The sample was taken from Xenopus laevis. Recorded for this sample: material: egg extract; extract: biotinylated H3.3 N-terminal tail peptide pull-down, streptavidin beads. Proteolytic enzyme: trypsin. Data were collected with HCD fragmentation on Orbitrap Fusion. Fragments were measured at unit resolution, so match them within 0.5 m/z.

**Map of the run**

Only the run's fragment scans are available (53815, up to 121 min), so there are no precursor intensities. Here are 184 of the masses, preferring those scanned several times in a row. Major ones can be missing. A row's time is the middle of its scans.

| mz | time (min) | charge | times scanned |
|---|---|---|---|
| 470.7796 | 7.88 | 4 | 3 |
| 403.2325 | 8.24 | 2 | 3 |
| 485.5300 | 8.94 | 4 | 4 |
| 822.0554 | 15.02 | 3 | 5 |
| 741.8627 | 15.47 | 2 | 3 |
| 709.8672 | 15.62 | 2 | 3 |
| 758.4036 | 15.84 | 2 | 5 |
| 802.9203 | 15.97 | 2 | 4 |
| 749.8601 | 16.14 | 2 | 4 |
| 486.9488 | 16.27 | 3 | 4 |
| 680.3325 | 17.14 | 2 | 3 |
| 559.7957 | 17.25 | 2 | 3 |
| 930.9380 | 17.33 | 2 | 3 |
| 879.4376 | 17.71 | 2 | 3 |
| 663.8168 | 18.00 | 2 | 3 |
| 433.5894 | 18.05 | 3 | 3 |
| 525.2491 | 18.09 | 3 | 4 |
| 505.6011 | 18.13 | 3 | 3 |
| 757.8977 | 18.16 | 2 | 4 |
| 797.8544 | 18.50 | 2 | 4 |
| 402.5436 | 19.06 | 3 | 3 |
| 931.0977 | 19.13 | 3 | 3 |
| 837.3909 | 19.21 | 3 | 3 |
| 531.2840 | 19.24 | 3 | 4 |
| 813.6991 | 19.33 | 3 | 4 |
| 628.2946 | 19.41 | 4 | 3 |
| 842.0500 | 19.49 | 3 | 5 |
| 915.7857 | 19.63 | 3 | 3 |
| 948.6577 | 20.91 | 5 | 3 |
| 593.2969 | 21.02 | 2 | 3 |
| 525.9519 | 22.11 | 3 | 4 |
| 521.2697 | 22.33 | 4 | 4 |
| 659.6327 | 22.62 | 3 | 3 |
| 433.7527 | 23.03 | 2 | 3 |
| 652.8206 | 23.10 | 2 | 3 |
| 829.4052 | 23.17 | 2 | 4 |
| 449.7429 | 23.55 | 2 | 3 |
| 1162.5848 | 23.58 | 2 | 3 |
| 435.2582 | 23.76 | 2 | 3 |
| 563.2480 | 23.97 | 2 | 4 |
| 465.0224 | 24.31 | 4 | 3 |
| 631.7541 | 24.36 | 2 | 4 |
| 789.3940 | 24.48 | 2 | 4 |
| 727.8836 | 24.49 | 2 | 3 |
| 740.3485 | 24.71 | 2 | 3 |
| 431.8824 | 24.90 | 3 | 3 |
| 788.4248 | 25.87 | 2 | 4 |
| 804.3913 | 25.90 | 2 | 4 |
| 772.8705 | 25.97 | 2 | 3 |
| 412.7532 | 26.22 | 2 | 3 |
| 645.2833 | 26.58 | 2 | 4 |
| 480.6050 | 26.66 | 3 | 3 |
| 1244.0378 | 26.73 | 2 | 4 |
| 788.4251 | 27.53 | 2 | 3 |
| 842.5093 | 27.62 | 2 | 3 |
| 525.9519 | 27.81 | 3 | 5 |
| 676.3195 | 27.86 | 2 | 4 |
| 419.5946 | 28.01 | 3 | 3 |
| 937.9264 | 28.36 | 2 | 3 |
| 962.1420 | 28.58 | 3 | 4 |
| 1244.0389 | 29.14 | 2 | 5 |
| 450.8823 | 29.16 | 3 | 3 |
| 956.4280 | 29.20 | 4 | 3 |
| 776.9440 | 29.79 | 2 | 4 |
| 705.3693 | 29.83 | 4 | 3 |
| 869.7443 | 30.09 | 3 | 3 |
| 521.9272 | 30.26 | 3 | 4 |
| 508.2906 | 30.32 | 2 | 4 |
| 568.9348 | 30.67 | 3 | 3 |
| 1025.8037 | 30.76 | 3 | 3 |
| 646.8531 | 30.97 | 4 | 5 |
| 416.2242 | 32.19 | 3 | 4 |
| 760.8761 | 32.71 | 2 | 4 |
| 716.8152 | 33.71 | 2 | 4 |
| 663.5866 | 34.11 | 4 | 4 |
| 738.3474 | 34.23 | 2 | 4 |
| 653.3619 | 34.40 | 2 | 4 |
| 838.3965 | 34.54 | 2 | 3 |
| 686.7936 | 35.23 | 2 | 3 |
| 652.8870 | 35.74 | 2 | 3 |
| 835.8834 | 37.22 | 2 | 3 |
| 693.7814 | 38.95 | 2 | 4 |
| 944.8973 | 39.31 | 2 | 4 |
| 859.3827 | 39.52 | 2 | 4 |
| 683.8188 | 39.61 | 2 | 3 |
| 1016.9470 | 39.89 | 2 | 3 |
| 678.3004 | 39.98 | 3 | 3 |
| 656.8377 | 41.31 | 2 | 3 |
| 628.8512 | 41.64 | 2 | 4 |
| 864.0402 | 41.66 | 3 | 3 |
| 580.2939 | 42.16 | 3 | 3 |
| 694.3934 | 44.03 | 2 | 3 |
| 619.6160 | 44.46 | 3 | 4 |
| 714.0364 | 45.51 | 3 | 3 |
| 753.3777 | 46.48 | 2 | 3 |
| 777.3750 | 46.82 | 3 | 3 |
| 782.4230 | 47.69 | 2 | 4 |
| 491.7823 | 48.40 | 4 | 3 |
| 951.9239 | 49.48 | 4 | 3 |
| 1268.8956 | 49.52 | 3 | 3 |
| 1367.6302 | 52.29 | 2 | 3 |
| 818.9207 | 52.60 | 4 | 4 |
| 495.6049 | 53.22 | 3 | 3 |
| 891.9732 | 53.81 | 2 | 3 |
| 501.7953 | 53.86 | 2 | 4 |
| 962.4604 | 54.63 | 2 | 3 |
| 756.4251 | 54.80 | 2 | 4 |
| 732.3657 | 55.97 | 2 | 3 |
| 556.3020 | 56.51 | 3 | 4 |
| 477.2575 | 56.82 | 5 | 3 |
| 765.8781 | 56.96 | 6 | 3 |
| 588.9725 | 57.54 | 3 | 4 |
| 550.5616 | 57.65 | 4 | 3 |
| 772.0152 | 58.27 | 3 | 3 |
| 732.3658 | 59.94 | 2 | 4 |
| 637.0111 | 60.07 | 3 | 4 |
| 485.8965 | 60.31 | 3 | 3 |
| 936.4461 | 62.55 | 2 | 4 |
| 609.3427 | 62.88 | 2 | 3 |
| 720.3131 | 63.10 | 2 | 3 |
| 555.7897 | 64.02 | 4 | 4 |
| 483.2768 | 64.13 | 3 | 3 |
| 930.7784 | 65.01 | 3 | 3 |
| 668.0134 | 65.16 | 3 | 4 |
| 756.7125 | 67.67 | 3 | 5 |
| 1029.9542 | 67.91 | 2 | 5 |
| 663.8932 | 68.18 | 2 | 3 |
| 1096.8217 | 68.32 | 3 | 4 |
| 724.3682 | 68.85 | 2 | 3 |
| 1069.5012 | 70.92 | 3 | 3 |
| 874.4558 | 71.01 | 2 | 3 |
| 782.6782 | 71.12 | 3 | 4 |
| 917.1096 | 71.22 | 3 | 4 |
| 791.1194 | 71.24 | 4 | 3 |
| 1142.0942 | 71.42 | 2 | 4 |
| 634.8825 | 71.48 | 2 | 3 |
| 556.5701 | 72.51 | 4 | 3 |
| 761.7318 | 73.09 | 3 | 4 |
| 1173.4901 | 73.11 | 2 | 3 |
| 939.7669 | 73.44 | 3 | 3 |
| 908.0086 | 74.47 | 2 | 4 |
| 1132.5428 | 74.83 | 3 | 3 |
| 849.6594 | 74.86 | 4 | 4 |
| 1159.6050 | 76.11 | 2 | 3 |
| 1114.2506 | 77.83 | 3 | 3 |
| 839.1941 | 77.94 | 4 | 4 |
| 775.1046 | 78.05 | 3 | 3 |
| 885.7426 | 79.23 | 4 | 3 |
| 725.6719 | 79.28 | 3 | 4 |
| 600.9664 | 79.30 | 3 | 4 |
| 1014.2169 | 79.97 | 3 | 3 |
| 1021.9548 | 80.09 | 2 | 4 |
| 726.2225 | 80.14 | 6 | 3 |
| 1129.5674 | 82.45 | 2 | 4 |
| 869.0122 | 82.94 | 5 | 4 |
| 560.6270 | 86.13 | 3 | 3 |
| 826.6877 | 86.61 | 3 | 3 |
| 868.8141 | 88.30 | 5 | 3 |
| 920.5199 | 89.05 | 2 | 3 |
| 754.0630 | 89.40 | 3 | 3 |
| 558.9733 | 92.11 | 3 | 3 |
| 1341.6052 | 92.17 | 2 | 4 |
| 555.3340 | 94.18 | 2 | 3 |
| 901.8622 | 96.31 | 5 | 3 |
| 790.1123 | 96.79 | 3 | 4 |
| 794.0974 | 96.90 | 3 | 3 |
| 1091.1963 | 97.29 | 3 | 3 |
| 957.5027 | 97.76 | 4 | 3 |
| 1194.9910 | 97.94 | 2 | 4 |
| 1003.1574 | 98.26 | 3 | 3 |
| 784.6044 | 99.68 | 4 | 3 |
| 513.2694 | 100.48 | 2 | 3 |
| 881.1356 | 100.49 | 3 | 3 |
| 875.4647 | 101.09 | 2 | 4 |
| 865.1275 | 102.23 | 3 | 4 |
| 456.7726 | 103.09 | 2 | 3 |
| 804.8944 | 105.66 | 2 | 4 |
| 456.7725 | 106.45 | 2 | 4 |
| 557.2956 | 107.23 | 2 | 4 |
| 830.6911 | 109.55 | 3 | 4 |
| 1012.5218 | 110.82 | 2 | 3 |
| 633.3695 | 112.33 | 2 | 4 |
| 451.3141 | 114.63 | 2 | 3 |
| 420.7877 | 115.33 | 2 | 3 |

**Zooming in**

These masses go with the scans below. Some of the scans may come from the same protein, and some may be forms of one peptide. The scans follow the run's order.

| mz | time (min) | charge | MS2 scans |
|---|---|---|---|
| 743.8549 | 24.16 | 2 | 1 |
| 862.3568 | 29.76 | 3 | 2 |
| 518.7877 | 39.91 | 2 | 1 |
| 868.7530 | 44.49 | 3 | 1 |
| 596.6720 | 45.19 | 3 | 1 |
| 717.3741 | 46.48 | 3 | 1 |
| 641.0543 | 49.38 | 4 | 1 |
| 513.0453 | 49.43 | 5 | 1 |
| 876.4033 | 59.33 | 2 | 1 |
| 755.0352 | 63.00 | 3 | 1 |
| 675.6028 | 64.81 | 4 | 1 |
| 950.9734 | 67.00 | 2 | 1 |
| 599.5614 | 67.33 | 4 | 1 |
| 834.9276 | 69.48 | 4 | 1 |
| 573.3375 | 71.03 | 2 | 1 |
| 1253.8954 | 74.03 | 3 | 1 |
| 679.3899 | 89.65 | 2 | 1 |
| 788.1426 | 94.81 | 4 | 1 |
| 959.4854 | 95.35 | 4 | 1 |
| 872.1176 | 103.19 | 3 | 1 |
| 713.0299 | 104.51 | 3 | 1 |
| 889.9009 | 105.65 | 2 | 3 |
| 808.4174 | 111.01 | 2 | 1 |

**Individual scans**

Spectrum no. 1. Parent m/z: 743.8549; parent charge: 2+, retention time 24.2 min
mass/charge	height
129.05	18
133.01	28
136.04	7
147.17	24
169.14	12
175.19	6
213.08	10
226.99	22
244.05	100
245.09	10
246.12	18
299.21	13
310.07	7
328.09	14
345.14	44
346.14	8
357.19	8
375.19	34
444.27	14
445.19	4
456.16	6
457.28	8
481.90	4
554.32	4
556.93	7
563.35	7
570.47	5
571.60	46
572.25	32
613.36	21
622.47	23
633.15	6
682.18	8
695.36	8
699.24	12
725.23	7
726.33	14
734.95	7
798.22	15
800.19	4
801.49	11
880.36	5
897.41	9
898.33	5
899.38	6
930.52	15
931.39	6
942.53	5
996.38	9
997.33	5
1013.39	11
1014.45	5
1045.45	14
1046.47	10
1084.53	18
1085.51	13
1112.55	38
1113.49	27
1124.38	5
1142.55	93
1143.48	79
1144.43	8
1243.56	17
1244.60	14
Assignments:
- 129.05: y1-18
- 147.17: y1
- 226.99: b2-17
- 244.05: b2
- 246.12: y2
- 328.09: b3-17
- 345.14: b3 or y3
- 444.27: y4
- 445.19: y4 iso1
- 554.32: y5-18
- 571.60: y10(2+)
- 572.25: y5
- 613.36: y11-18(2+)
- 622.47: y11(2+)
- 734.95: p-18(2+)
- 800.19: b7
- 801.49: y7
- 930.52: y8
- 931.39: y8 iso1
- 1045.45: y9
- 1046.47: y9 iso1
- 1124.38: b10-18
- 1142.55: y10
- 1143.48: y10 iso1
- 1243.56: y11
- 1244.60: y11 iso1
Proposed peptides:
#1 DQTPDENDQVVVK 99%
Protein: Insulin-like growth factor 2 mRNA-binding protein 3-B (igf2bp3-b, O57526)

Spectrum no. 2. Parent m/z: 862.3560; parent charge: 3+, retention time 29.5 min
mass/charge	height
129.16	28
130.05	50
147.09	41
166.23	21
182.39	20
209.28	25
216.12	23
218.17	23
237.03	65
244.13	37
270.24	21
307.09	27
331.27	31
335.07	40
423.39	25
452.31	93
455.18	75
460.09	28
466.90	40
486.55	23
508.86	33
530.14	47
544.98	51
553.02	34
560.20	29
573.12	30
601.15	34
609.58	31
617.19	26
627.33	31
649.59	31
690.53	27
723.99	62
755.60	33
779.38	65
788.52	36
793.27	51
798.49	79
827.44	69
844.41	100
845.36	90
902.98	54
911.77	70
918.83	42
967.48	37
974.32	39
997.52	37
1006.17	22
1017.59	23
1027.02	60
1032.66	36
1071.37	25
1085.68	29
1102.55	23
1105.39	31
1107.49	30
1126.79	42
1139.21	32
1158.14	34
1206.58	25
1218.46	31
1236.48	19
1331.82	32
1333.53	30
Assignments: no ion series assigned
Proposed peptides: unknown

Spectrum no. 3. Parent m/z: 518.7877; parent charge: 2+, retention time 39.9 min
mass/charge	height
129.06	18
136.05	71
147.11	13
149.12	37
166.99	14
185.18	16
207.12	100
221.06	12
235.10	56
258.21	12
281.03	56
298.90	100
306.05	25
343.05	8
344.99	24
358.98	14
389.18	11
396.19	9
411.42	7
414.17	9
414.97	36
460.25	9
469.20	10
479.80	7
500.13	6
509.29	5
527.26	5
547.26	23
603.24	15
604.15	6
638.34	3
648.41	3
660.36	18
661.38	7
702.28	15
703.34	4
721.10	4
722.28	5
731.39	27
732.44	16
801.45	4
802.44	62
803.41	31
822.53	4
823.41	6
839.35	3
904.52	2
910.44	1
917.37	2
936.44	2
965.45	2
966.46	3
Assignments:
- 129.06: y1-18
- 136.05: imm. Y
- 147.11: y1
- 207.12: a2
- 235.10: b2
- 258.21: y2-18
- 306.05: b3
- 389.18: y3
- 460.25: y4
- 547.26: y5
- 648.41: b7
- 660.36: y6
- 661.38: y6 iso1
- 731.39: y7
- 732.44: y7 iso1
- 802.44: y8
- 803.41: y8 iso1
- 965.45: y9
Proposed peptides:
#1 AYAALSALEK 99%
Protein: Interleukin enhancer-binding factor 3-B (ilf3-b, Q6DD04) (or a close relative)

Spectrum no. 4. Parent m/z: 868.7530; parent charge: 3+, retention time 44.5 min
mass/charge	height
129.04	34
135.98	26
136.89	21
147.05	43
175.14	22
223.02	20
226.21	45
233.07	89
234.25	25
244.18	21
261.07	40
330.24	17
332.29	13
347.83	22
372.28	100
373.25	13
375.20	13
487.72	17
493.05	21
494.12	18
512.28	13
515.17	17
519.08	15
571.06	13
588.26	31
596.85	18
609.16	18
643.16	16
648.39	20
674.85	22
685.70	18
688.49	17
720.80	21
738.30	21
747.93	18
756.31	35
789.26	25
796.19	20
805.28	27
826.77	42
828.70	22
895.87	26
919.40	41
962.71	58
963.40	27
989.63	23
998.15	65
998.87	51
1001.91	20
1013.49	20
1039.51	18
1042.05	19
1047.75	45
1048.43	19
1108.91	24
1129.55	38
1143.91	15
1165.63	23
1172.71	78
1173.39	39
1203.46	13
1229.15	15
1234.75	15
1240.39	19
Assignments:
- 129.04: y1-18
- 135.98: imm. Y
- 147.05: y1
- 233.07: a2
- 261.07: b2
- 372.28: y3
- 373.25: y3 iso1
- 609.16: y11(2+)
- 643.16: y6
- 685.70: b12-18(2+)
- 738.30: b13(2+)
- 919.40: y16(2+)
- 962.71: y17(2+)
- 998.15: y18(2+)
- 1047.75: y19(2+)
- 1129.55: y10
- 1165.63: b21(2+)
- 1172.71: y21(2+)
- 1229.15: y22(2+)
Proposed peptides:
#1 FLSYVASFDENDSKTQEGVDPKK 99%
Protein: Rab GDP dissociation inhibitor (XELAEV_18017866mg, A0A974DER7)

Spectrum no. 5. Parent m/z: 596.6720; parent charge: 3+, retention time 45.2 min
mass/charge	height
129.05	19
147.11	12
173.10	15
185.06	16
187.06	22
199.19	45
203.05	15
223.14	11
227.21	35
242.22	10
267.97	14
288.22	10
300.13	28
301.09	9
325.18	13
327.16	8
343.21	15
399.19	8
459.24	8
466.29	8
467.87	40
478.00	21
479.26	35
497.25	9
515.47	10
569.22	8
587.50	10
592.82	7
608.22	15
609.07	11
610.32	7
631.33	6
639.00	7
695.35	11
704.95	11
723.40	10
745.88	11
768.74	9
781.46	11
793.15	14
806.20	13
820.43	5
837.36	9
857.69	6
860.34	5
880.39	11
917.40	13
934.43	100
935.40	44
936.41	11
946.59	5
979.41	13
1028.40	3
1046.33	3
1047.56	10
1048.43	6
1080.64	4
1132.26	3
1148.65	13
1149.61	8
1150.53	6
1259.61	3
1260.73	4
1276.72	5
Assignments:
- 129.05: y1-18
- 147.11: y1
- 199.19: a2
- 227.21: b2
- 399.19: b4
- 466.29: y3
- 467.87: y8(2+)
- 515.47: y9-18(2+) or y14-18(3+)
- 608.22: y5
- 639.00: y11(2+)
- 695.35: y12(2+)
- 723.40: y6
- 745.88: y13(2+)
- 781.46: y14(2+)
- 820.43: y7-17
- 837.36: y7
- 917.40: y8-17
- 934.43: y8
- 935.40: y8 iso1
- 1047.56: y9
- 1048.43: y9 iso1
- 1148.65: y10
- 1149.61: y10 iso1
- 1259.61: y11-17
- 1276.72: y11
Proposed peptides:
#1 ILATLQTIPNDAAYRK 99%
Protein: NADH dehydrogenase [ubiquinone] 1 alpha subcomplex subunit 5 (XELAEV_18021044mg, A0A974HRK7)

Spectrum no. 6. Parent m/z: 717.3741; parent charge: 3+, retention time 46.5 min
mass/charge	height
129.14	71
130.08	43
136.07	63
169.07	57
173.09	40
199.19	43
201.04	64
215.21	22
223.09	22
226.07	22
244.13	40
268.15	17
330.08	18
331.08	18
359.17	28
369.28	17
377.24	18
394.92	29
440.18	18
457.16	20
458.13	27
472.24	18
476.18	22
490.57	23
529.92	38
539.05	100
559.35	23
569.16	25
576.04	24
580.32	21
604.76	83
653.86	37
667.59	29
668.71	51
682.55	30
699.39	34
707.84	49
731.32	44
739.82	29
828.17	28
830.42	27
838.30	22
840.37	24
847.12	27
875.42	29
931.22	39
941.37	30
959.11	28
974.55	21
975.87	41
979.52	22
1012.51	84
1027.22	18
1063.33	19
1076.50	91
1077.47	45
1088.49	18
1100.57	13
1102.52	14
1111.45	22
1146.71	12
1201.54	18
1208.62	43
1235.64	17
Assignments:
- 129.14: y1-18
- 173.09: a2
- 201.04: b2
- 244.13: a3
- 440.18: y3
- 458.13: b5
- 559.35: b6
- 739.82: y13(2+)
- 847.12: y15(2+) or b17-18(2+)
- 975.87: y18(2+)
- 979.52: y8
- 1076.50: y9
- 1077.47: y9 iso1
Proposed peptides:
#1 LSAGETLTVSDPPDVLDRHK 90%
Protein: Interleukin enhancer-binding factor 3-B (ilf3-b, Q6DD04) (or a close relative)

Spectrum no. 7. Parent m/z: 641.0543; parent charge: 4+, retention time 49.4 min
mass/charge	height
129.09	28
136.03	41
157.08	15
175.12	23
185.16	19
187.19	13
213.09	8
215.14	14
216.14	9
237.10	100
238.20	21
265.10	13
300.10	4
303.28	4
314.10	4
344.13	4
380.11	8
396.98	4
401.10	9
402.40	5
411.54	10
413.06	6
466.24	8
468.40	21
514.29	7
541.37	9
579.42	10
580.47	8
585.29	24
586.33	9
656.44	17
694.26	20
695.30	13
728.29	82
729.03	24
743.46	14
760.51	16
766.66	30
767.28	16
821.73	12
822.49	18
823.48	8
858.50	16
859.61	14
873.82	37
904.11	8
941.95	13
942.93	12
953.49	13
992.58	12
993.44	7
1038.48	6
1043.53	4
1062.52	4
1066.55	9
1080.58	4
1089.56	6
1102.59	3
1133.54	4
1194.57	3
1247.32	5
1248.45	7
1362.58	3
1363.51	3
Assignments:
- 136.03: imm. Y
- 157.08: y1-18
- 175.12: y1
- 237.10: a2
- 265.10: b2
- 303.28: y2
- 380.11: b3
- 466.24: y3
- 468.40: y7(2+)
- 579.42: y4
- 694.26: y5
- 728.29: y18(3+)
- 766.66: y19(3+)
- 822.49: y6
- 823.48: y6 iso1
- 873.82: y14(2+)
- 941.95: y15(2+)
- 992.58: y16(2+)
Proposed peptides:
#1 TYDPTTHFETTCNDIKDIYKR 99%
Protein: Rab GDP dissociation inhibitor (XELAEV_18017866mg, A0A974DER7)

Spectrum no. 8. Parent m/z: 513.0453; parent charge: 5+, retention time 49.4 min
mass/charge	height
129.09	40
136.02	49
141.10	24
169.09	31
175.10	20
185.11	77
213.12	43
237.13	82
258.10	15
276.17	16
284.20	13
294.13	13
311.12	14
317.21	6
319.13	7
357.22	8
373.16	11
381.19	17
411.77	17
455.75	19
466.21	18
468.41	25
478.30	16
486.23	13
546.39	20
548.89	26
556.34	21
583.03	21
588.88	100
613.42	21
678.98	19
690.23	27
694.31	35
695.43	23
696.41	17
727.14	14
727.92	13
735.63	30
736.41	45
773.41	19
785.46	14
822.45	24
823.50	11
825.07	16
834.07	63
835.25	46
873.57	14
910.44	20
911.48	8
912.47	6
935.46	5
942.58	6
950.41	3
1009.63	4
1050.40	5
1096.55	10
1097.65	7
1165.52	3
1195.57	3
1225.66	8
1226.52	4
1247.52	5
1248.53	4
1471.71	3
Same neutral mass as scan 7, at another charge and at about the same time. Recurring here: that scan's y1, y3, y5, y6, y7(2+) and y14(2+).
Assignments:
- 136.02: imm. Y
- 175.10: y1
- 237.13: a2
- 411.77: y6(2+)
- 466.21: y3
- 468.41: y7(2+)
- 583.03: y9(2+) or y14(3+)
- 690.23: b12-18(2+) or y17-17(3+)
- 694.31: y5
- 735.63: y12(2+)
- 822.45: y6
- 823.50: y6 iso1
- 873.57: y14(2+)
- 935.46: y7
- 1050.40: y8
Proposed peptides:
#1 TYDPTTHFETTCNDIKDIYKR 99%
Protein: Rab GDP dissociation inhibitor (XELAEV_18017866mg, A0A974DER7)

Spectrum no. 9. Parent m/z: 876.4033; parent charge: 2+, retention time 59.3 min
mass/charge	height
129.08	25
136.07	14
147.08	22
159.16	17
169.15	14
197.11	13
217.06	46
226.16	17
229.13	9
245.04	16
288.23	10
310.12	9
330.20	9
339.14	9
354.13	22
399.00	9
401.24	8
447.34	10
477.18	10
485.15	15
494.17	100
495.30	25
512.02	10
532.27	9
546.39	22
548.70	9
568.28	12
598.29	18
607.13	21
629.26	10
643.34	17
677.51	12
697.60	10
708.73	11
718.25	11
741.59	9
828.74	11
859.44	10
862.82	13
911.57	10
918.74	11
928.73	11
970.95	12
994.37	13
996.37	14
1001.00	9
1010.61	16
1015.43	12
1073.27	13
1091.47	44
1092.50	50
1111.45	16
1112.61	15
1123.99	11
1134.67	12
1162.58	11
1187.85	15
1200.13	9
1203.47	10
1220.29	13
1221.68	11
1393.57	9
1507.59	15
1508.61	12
Assignments:
- 129.08: y1-18
- 136.07: imm. Y
- 147.08: y1
- 217.06: a2
- 245.04: b2
- 310.12: y2
- 399.00: b4-18
- 477.18: y4-17
- 494.17: y4
- 495.30: y4 iso1
- 532.27: b5
- 546.39: y9(2+)
- 607.13: y5
- 994.37: y8
- 996.37: b9-18
- 1091.47: y9
- 1203.47: y10-17
- 1507.59: y13
- 1508.61: y13 iso1
Proposed peptides:
#1 MLDGDEPQQMLPSYK 99%
Protein: DNA topoisomerase 2 (top2a.L, Q6INT0)

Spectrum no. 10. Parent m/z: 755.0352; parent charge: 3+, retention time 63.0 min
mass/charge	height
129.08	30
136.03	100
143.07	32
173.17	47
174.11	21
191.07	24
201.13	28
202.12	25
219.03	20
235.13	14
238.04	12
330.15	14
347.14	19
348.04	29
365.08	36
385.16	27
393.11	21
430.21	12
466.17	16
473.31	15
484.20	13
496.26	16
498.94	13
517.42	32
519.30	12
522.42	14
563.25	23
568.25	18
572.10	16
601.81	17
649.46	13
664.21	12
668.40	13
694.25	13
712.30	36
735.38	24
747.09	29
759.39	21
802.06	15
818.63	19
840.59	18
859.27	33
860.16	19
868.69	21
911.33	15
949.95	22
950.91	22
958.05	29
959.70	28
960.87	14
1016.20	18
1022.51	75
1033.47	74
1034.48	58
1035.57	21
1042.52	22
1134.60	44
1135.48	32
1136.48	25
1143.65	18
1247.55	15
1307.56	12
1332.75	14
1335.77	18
Assignments:
- 136.03: imm. Y
- 347.14: b3-18
- 348.04: b3-17 or y5(2+)
- 365.08: b3
- 466.17: y3
- 517.42: y8(2+)
- 568.25: b5-17 or y9(2+)
- 664.21: b13(2+)
- 694.25: y5
- 747.09: y13(2+)
- 868.69: y16(2+)
- 911.33: b9-18
- 949.95: y17(2+)
- 1016.20: b10
- 1022.51: y18-18(2+)
- 1033.47: y8
- 1034.48: y8 iso1
- 1134.60: y9
- 1135.48: y9 iso1
- 1247.55: y10
Proposed peptides:
#1 NSYYGGESASITPLEDLYKR 90%
Protein: Rab GDP dissociation inhibitor (XELAEV_18017866mg, A0A974DER7)

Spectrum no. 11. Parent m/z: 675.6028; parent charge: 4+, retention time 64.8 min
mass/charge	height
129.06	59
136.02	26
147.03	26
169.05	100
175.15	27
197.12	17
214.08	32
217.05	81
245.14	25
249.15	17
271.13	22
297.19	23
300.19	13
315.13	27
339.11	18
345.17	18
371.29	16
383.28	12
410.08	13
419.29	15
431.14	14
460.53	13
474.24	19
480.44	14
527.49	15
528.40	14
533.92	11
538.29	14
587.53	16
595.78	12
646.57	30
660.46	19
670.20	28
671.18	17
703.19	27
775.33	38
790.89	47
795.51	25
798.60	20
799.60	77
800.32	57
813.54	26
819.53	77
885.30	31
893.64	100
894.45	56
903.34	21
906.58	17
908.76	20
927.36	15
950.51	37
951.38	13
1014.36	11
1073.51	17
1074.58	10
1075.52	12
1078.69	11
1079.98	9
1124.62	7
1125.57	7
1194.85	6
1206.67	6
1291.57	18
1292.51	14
Assignments:
- 129.06: y1-18
- 147.03: y1
- 217.05: a2
- 245.14: b2
- 315.13: y3-17
- 419.29: y4
- 431.14: b4
- 538.29: y10(2+)
- 646.57: y12(2+)
- 703.19: y13(2+)
- 775.33: y7
- 795.51: y22(3+)
- 819.53: y23(3+)
- 893.64: y17(2+)
- 903.34: y8
- 1014.36: y19(2+)
- 1075.52: y10
- 1078.69: y20(2+)
- 1291.57: y12
- 1292.51: y12 iso1
Proposed peptides:
#1 LMADLEKLPGNLLSEDGKQEVSGQK 99%
Protein: Cell division cycle-associated protein 7 isoform X1 (XB5882685.L, A0A8J0U8Q3)

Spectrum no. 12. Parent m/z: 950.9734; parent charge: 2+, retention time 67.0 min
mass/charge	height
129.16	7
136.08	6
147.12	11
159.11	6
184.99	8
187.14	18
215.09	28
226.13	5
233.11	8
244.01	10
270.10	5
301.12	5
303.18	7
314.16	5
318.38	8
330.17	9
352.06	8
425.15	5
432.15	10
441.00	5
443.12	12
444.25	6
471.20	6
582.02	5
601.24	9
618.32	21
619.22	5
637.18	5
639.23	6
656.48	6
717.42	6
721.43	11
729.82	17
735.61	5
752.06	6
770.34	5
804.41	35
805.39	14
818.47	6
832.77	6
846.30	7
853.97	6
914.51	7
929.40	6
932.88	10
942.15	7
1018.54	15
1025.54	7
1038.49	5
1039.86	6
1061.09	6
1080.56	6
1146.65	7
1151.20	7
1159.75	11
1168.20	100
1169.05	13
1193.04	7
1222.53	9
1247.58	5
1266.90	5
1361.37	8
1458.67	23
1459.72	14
Assignments:
- 129.16: y1-18
- 147.12: y1
- 159.11: imm. W
- 187.14: a2 or y2-17
- 215.09: b2
- 301.12: y3-17
- 425.15: b4-18
- 432.15: y4
- 443.12: b4
- 601.24: y5-17
- 618.32: y5
- 619.22: y5 iso1
- 637.18: b6-18
- 717.42: y6
- 729.82: y13(2+)
- 804.41: y7
- 805.39: y7 iso1
- 942.15: p-18(2+)
- 1018.54: y9
- 1080.56: b10-17
- 1458.67: y13
- 1459.72: y13 iso1
Proposed peptides:
#1 ITIDPDNNTISVWNNGK 99%
Protein: DNA topoisomerase 2 (top2a.L, Q6INT0)

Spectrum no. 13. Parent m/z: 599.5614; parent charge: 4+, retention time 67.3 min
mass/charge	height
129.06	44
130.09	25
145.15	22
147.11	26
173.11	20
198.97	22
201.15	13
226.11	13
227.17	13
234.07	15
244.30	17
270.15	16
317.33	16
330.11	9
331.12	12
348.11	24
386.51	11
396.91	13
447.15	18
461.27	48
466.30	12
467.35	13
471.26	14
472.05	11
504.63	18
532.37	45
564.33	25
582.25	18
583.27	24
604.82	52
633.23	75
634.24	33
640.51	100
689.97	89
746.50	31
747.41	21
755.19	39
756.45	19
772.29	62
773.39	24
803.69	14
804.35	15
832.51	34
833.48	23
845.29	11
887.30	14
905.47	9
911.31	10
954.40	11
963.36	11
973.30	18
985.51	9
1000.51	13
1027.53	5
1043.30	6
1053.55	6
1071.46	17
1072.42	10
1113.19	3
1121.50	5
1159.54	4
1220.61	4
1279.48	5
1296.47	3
Assignments:
- 129.06: y1-18
- 147.11: y1
- 234.07: y2
- 317.33: y6(2+)
- 330.11: y3-18
- 331.12: y3-17
- 348.11: y3
- 461.27: y4
- 466.30: y14(3+)
- 532.37: y5
- 604.82: b11(2+)
- 633.23: y6
- 634.24: y6 iso1
- 640.51: b12(2+)
- 689.97: b13(2+)
- 746.50: b14(2+)
- 755.19: y15(2+)
- 804.35: b15(2+)
- 832.51: b16(2+)
- 887.30: b8
- 963.36: y19(2+)
- 1000.51: b9
- 1053.55: b10-18
- 1071.46: b10
- 1072.42: b10 iso1
- 1279.48: b12
Proposed peptides:
#1 DTRPSSENLAHAVIDGVTALNSK 99%
Protein: Phosphoacetylglucosamine mutase (pgm3.L, A0A8J0VDC1)

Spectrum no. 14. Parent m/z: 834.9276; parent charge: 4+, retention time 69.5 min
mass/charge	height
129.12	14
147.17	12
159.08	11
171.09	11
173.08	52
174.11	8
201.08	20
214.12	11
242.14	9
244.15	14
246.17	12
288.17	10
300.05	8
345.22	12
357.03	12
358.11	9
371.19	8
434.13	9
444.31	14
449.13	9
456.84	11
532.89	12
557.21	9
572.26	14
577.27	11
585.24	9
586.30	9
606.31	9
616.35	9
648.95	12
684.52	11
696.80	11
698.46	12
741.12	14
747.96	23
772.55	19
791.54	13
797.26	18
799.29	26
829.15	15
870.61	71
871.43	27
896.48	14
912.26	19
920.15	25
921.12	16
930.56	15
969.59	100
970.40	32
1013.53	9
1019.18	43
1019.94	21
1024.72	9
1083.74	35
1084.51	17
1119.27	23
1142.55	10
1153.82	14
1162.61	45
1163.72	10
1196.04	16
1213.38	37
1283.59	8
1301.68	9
Against scan 1, the neutral mass is about 1849.99 Da heavier. Shared peaks include scan 1's y1, y2, y4, y5, y8 and y10.
Assignments:
- 129.12: y1-18
- 147.17: y1
- 173.08: a2
- 201.08: b2
- 246.17: y2
- 345.22: y3
- 444.31: y4
- 557.21: b5
- 572.26: y5
- 799.29: b7
- 870.61: y15(2+)
- 920.15: y16(2+)
- 930.56: y8
- 969.59: y17(2+)
- 1013.53: b9
- 1019.18: y18(2+)
- 1083.74: y19(2+)
- 1119.27: y20(2+)
- 1142.55: y10
- 1162.61: y21(2+)
- 1213.38: y22(2+)
- 1283.59: b12-17
Proposed peptides:
#1 TVNELQNLTSAEVVVPRDQTPDENDQVVVK 99%
Protein: Insulin-like growth factor 2 mRNA-binding protein 3-B (igf2bp3-b, O57526)

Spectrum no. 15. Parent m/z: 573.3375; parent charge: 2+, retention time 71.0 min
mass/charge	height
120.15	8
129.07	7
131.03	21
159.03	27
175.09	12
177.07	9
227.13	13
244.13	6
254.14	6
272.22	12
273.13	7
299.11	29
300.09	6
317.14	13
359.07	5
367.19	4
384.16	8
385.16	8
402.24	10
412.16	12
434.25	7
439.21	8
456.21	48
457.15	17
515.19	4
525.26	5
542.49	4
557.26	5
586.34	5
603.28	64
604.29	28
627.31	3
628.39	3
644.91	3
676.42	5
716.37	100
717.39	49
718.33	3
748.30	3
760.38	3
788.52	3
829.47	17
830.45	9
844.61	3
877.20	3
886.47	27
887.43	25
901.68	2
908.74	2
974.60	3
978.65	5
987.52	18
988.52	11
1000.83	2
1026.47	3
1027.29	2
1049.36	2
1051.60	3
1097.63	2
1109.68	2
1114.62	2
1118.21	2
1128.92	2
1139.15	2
Assignments:
- 120.15: imm. F
- 131.03: a2
- 159.03: b2
- 175.09: y1
- 299.11: b4-18
- 317.14: b4
- 412.16: b5-18
- 439.21: y4-17
- 456.21: y4
- 457.15: y4 iso1
- 525.26: b6-18
- 586.34: y5-17
- 603.28: y5
- 604.29: y5 iso1
- 716.37: y6
- 717.39: y6 iso1
- 829.47: y7
- 830.45: y7 iso1
- 886.47: y8
- 987.52: y9
- 988.52: y9 iso1
Proposed peptides:
#1 SATGILFPLAR 99%
Protein: Cell division cycle-associated protein 7 isoform X1 (XB5882685.L, A0A8J0U8Q3)

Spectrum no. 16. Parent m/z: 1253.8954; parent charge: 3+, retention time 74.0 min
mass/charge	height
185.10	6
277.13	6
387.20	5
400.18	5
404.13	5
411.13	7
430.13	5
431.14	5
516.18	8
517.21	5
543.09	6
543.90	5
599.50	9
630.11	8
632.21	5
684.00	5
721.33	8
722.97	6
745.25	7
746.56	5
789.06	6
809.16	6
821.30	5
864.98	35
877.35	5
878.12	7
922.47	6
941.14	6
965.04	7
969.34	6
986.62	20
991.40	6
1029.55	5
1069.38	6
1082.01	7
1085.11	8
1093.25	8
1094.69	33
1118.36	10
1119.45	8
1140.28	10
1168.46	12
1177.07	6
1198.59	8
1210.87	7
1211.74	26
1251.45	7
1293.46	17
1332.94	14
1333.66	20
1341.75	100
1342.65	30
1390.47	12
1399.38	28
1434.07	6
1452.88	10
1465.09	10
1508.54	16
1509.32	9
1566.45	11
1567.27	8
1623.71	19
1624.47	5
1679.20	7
Assignments:
- 185.10: b2
- 387.20: b4
- 400.18: y3
- 543.09: y9(2+)
- 630.11: b6
- 721.33: y12(2+)
- 745.25: b7
- 864.98: y15(2+)
- 922.47: y16(2+)
- 986.62: y17(2+)
- 1094.69: y19(2+)
- 1168.46: y20(2+)
- 1198.59: y10
- 1211.74: y21(2+)
- 1293.46: y22(2+)
- 1332.94: y23-18(2+) or y23-17(2+)
- 1341.75: y23(2+)
- 1390.47: y24-18(2+) or y24-17(2+)
- 1399.38: y24(2+)
- 1465.09: y25(2+)
- 1508.54: y26(2+)
- 1623.71: y28(2+) or y14-18
Proposed peptides:
#1 IADSQDDSMDPYSFSEQDSSLNENLSQSLRPQR 99%
Protein: Maternal DNA replication licensing factor mcm3 (mmcm3, P49739)

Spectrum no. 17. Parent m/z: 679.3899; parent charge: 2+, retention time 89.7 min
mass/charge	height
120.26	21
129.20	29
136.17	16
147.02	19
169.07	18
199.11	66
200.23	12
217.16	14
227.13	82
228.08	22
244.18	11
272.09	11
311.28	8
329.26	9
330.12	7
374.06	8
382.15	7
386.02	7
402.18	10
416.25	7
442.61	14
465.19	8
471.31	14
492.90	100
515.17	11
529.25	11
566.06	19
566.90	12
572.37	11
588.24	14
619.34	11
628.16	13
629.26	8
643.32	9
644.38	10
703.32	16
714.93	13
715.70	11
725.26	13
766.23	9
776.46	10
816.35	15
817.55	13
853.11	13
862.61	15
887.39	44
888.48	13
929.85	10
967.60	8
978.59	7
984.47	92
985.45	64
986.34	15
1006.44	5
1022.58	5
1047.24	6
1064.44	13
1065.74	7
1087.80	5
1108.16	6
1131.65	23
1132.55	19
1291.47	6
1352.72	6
Assignments:
- 147.02: y1
- 199.11: a2
- 227.13: b2
- 374.06: b3
- 471.31: b4
- 492.90: y9(2+)
- 588.24: y5
- 703.32: y6
- 816.35: y7
- 887.39: y8
- 888.48: y8 iso1
- 984.47: y9
- 985.45: y9 iso1
- 1131.65: y10
- 1132.55: y10 iso1
Proposed peptides:
#1 LLFPALDDNVLK 99%
Protein: DNA topoisomerase 2 (top2a.L, Q6INT0)

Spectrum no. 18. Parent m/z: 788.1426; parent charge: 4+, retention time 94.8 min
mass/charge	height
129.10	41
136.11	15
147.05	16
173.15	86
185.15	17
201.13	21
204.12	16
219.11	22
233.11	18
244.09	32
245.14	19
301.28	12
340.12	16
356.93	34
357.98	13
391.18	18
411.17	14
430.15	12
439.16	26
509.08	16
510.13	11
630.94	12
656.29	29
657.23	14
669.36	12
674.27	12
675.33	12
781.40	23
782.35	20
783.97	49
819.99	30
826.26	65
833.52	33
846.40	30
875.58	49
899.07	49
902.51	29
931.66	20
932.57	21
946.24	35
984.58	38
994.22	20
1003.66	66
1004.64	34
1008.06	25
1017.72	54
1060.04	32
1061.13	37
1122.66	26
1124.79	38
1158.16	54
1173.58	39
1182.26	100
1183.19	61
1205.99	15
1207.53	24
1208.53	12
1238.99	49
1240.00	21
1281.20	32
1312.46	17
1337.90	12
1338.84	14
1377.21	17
Assignments:
- 129.10: y1-18
- 147.05: y1
- 204.12: y2
- 244.09: b2
- 340.12: b3-17
- 356.93: b3
- 439.16: b4-17
- 656.29: b6-18
- 657.23: b6-18 iso1
- 669.36: y18(3+)
- 674.27: b6
- 781.40: y14(2+)
- 783.97: p-18(4+)
- 826.26: y22(3+)
- 846.40: y15(2+)
- 899.07: y24(3+)
- 902.51: b8 or y16(2+)
- 946.24: y17(2+)
- 1003.66: y18(2+)
- 1008.06: y27(3+)
- 1060.04: y19(2+)
- 1124.79: y20(2+)
- 1182.26: y21(2+)
- 1238.99: y22(2+)
- 1312.46: y23(2+)
Proposed peptides:
#1 QDLVAFIDELDSLEAKEREEESQSLAGK 99%
Protein: DNA topoisomerase 2 (top2a.L, Q6INT0)

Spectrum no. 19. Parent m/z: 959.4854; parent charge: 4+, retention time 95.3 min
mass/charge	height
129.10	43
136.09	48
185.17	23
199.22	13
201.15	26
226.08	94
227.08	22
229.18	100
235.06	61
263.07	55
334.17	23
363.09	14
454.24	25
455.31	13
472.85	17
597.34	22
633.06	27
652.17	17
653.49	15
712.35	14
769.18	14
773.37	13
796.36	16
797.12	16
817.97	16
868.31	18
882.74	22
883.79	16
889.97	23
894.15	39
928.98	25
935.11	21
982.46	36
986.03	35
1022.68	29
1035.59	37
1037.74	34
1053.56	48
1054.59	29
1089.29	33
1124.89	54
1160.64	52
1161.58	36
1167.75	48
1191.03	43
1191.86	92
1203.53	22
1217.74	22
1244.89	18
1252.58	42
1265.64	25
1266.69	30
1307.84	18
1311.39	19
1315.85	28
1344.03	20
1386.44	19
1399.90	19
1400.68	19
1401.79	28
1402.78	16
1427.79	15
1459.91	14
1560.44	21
Assignments:
- 136.09: imm. Y
- 229.18: y2
- 235.06: a2
- 263.07: b2
- 334.17: b3
- 454.24: y4
- 712.35: y6
- 769.18: y7
- 868.31: y8
- 889.97: b24(3+)
- 982.46: y10
- 986.03: y28(3+)
- 1053.56: y11
- 1054.59: y11 iso1
- 1191.03: y34(3+)
- 1191.86: b22(2+)
- 1265.64: b23(2+)
Proposed peptides:
#1 VYAEADTQENADRLAHEVSLAVFHIAGGVGEEPKPL with an M+2 precursor 90%
Protein: Phosphoacetylglucosamine mutase (pgm3.L, A0A8J0VDC1)

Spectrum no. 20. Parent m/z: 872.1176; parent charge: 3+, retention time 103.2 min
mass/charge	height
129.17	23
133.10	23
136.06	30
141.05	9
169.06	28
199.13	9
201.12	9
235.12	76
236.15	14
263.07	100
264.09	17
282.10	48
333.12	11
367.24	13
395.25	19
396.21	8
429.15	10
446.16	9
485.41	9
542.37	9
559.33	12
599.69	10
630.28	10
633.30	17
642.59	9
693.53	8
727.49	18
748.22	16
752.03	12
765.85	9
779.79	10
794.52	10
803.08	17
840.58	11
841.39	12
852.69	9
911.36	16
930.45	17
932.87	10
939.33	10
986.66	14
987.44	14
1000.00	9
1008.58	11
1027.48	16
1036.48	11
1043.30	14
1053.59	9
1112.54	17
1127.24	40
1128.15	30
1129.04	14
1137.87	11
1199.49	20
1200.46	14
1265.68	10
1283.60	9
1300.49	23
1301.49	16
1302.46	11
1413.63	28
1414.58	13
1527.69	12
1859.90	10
Assignments:
- 136.06: imm. Y
- 235.12: a2
- 263.07: b2
- 633.30: y5
- 748.22: y6
- 752.03: b14(2+) or y20(3+)
- 852.69: b16(2+)
- 911.36: y7
- 986.66: y17(2+)
- 1043.30: y18(2+)
- 1112.54: y9
- 1127.24: y20(2+)
- 1199.49: y10
- 1200.46: y10 iso1
- 1300.49: y11
- 1301.49: y11 iso1
- 1413.63: y12
- 1414.58: y12 iso1
Proposed peptides:
#1 VYVPALIFGQLLTSSNYDDDQKK 99%
Protein: DNA topoisomerase 2 (top2a.L, Q6INT0)

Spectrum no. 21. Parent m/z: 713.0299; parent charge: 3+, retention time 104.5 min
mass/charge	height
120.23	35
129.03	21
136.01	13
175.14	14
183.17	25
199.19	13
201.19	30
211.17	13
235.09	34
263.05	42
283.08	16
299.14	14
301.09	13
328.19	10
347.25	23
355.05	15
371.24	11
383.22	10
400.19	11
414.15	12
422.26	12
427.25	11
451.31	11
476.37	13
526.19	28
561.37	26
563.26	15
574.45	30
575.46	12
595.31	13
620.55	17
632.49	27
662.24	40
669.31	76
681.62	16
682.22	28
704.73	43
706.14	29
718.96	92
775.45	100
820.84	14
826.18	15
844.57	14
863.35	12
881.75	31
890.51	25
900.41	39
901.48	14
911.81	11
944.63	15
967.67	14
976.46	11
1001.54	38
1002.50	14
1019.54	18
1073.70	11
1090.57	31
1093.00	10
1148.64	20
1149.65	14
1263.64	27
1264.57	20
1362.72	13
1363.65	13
Assignments:
- 120.23: imm. F
- 136.01: imm. Y
- 175.14: y1
- 235.09: a2
- 263.05: b2
- 422.26: y7(2+) or y11(3+)
- 451.31: y3
- 561.37: b5
- 632.49: y11(2+)
- 682.22: y12(2+)
- 775.45: b7
- 881.75: y16(2+)
- 900.41: y8 or b17(2+)
- 1001.54: y9
- 1002.50: y9 iso1
- 1148.64: y10
- 1149.65: y10 iso1
- 1263.64: y11
- 1264.57: y11 iso1
- 1362.72: y12
- 1363.65: y12 iso1
Proposed peptides:
#1 FDLGQDVVDFTGHALALYR 99%
Protein: Rab GDP dissociation inhibitor (XELAEV_18017866mg, A0A974DER7)

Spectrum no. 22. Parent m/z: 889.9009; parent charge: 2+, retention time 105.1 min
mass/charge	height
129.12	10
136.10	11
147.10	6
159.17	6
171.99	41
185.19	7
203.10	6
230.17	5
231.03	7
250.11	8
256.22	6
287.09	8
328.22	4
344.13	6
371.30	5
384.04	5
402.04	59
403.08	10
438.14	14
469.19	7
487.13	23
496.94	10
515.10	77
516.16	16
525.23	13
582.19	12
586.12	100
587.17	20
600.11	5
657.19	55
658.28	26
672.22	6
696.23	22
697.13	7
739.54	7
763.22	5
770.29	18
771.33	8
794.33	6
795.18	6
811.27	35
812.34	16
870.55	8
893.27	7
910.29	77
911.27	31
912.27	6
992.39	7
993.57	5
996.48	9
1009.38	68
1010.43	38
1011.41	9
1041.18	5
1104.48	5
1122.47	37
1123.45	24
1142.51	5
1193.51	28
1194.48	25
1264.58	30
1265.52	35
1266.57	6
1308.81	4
Assignments:
- 129.12: y1-18
- 147.10: y1
- 171.99: b1
- 250.11: y2
- 287.09: b2
- 384.04: b3-18
- 402.04: b3
- 403.08: b3 iso1
- 438.14: y4
- 487.13: a4
- 515.10: b4
- 516.16: b4 iso1
- 525.23: y5
- 582.19: y6
- 586.12: b5
- 587.17: b5 iso1
- 657.19: b6
- 658.28: b6 iso1
- 696.23: y7
- 697.13: y7 iso1
- 770.29: b7
- 771.33: b7 iso1
- 794.33: y8-17
- 811.27: y8
- 812.34: y8 iso1
- 893.27: y9-17
- 910.29: y9
- 911.27: y9 iso1
- 992.39: y10-17
- 993.57: y10-17 iso1
- 1009.38: y10
- 1010.43: y10 iso1
- 1104.48: y11-18
- 1122.47: y11
- 1123.45: y11 iso1
- 1193.51: y12
- 1194.48: y12 iso1
- 1264.58: y13
Proposed peptides:
#1 (ac)-EDDIAALVVDNGSGMCK 99%
Protein: Actin, cytoplasmic 1 (actb, O93400)

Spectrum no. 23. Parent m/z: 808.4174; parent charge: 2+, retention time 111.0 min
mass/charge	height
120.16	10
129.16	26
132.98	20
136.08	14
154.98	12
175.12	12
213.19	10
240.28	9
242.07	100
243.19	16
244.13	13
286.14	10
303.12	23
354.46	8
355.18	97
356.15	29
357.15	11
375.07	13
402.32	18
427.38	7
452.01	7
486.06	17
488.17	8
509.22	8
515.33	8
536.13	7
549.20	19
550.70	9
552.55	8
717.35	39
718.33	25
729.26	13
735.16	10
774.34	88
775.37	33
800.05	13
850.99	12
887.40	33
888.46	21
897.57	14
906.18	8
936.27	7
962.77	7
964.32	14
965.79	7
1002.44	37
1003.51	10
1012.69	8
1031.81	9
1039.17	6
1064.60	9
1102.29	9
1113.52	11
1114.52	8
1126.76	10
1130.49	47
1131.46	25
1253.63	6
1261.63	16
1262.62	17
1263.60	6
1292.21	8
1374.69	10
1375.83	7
Assignments:
- 120.16: imm. F
- 175.12: y1
- 242.07: b2
- 286.14: y2-17
- 303.12: y2
- 355.18: b3
- 356.15: b3 iso1
- 402.32: y3
- 486.06: b4
- 549.20: y4
- 717.35: y6
- 729.26: b6
- 774.34: y7
- 775.37: y7 iso1
- 887.40: y8
- 888.46: y8 iso1
- 1002.44: y9
- 1003.51: y9 iso1
- 1113.52: y10-17
- 1114.52: y10-17 iso1
- 1130.49: y10
- 1131.46: y10 iso1
- 1261.63: y11
- 1374.69: y12
- 1375.83: y12 iso1
Proposed peptides:
#1 (ac)-AQLMQDLGPAFVQR 99%
Protein: Pyruvate kinase (pklr.S, A0A1L8F5D2)

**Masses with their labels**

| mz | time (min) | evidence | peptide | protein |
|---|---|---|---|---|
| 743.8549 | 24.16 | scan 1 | DQTPDENDQVVVK | igf2bp3-b |
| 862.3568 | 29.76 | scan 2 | no label | - |
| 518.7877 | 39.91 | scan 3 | AYAALSALEK | ilf3-b (or a close relative) |
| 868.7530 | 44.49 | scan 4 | FLSYVASFDENDSKTQEGVDPKK | Rab GDP dissociation inhibitor (A0A974DER7) |
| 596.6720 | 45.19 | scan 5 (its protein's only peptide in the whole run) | ILATLQTIPNDAAYRK | NADH dehydrogenase [ubiquinone] 1 alpha subcomplex subunit 5 (A0A974HRK7) (rests on one peptide) |
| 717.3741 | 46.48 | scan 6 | LSAGETLTVSDPPDVLDRHK | ilf3-b (or a close relative) |
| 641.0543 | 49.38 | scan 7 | TYDPTTHFETTCNDIKDIYKR | Rab GDP dissociation inhibitor (A0A974DER7) |
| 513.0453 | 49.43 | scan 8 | TYDPTTHFETTCNDIKDIYKR | Rab GDP dissociation inhibitor (A0A974DER7) |
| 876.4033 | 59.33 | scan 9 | MLDGDEPQQMLPSYK | top2a.L |
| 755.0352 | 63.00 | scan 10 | NSYYGGESASITPLEDLYKR | Rab GDP dissociation inhibitor (A0A974DER7) |
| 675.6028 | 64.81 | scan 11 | LMADLEKLPGNLLSEDGKQEVSGQK | Cell division cycle-associated protein 7 isoform X1 (A0A8J0U8Q3) |
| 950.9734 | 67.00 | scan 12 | ITIDPDNNTISVWNNGK | top2a.L |
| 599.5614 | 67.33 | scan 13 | DTRPSSENLAHAVIDGVTALNSK | pgm3.L |
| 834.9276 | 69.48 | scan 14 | TVNELQNLTSAEVVVPRDQTPDENDQVVVK | igf2bp3-b |
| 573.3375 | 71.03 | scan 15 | SATGILFPLAR | Cell division cycle-associated protein 7 isoform X1 (A0A8J0U8Q3) |
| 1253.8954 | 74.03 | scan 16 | IADSQDDSMDPYSFSEQDSSLNENLSQSLRPQR | mmcm3 |
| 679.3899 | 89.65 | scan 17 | LLFPALDDNVLK | top2a.L |
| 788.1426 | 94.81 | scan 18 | QDLVAFIDELDSLEAKEREEESQSLAGK | top2a.L |
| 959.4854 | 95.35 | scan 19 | VYAEADTQENADRLAHEVSLAVFHIAGGVGEEPKPL with an M+2 precursor | pgm3.L |
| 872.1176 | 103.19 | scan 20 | VYVPALIFGQLLTSSNYDDDQKK | top2a.L |
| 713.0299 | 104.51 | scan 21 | FDLGQDVVDFTGHALALYR | Rab GDP dissociation inhibitor (A0A974DER7) |
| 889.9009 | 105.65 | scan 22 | (ac)-EDDIAALVVDNGSGMCK | actb |
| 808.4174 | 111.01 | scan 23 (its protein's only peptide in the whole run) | (ac)-AQLMQDLGPAFVQR | pklr.S (rests on one peptide) |

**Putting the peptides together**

- Scans 1 and 14: 2 peptides of Insulin-like growth factor 2 mRNA-binding protein 3-B (igf2bp3-b, O57526). These scans cover residues 521-550 of its 593 residues.
- Scans 3 and 6: 2 peptides of Interleukin enhancer-binding factor 3-B (ilf3-b, Q6DD04). These scans cover residues 183-202 and 575-584 of its 898 residues. Each could also come from a close relative.
- Scans 4, 7, 8, 10 and 21: 4 peptides of Rab GDP dissociation inhibitor (XELAEV_18017866mg, A0A974DER7). These scans cover residues 36-55, 143-165, 175-193 and 403-423 of its 446 residues.
- Scans 9, 12, 17, 18 and 20: 5 peptides of DNA topoisomerase 2 (top2a.L, Q6INT0). These scans cover residues 105-121, 133-155, 814-825, 877-891 and 1159-1186 of its 1579 residues.
- Scans 11 and 15: 2 peptides of Cell division cycle-associated protein 7 isoform X1 (XB5882685.L, A0A8J0U8Q3). These scans cover residues 151-175 and 353-363 of its 388 residues.
- Scans 13 and 19: 2 peptides of Phosphoacetylglucosamine mutase (pgm3.L, A0A8J0VDC1). These scans cover residues 139-161 and 518-553 of its 553 residues.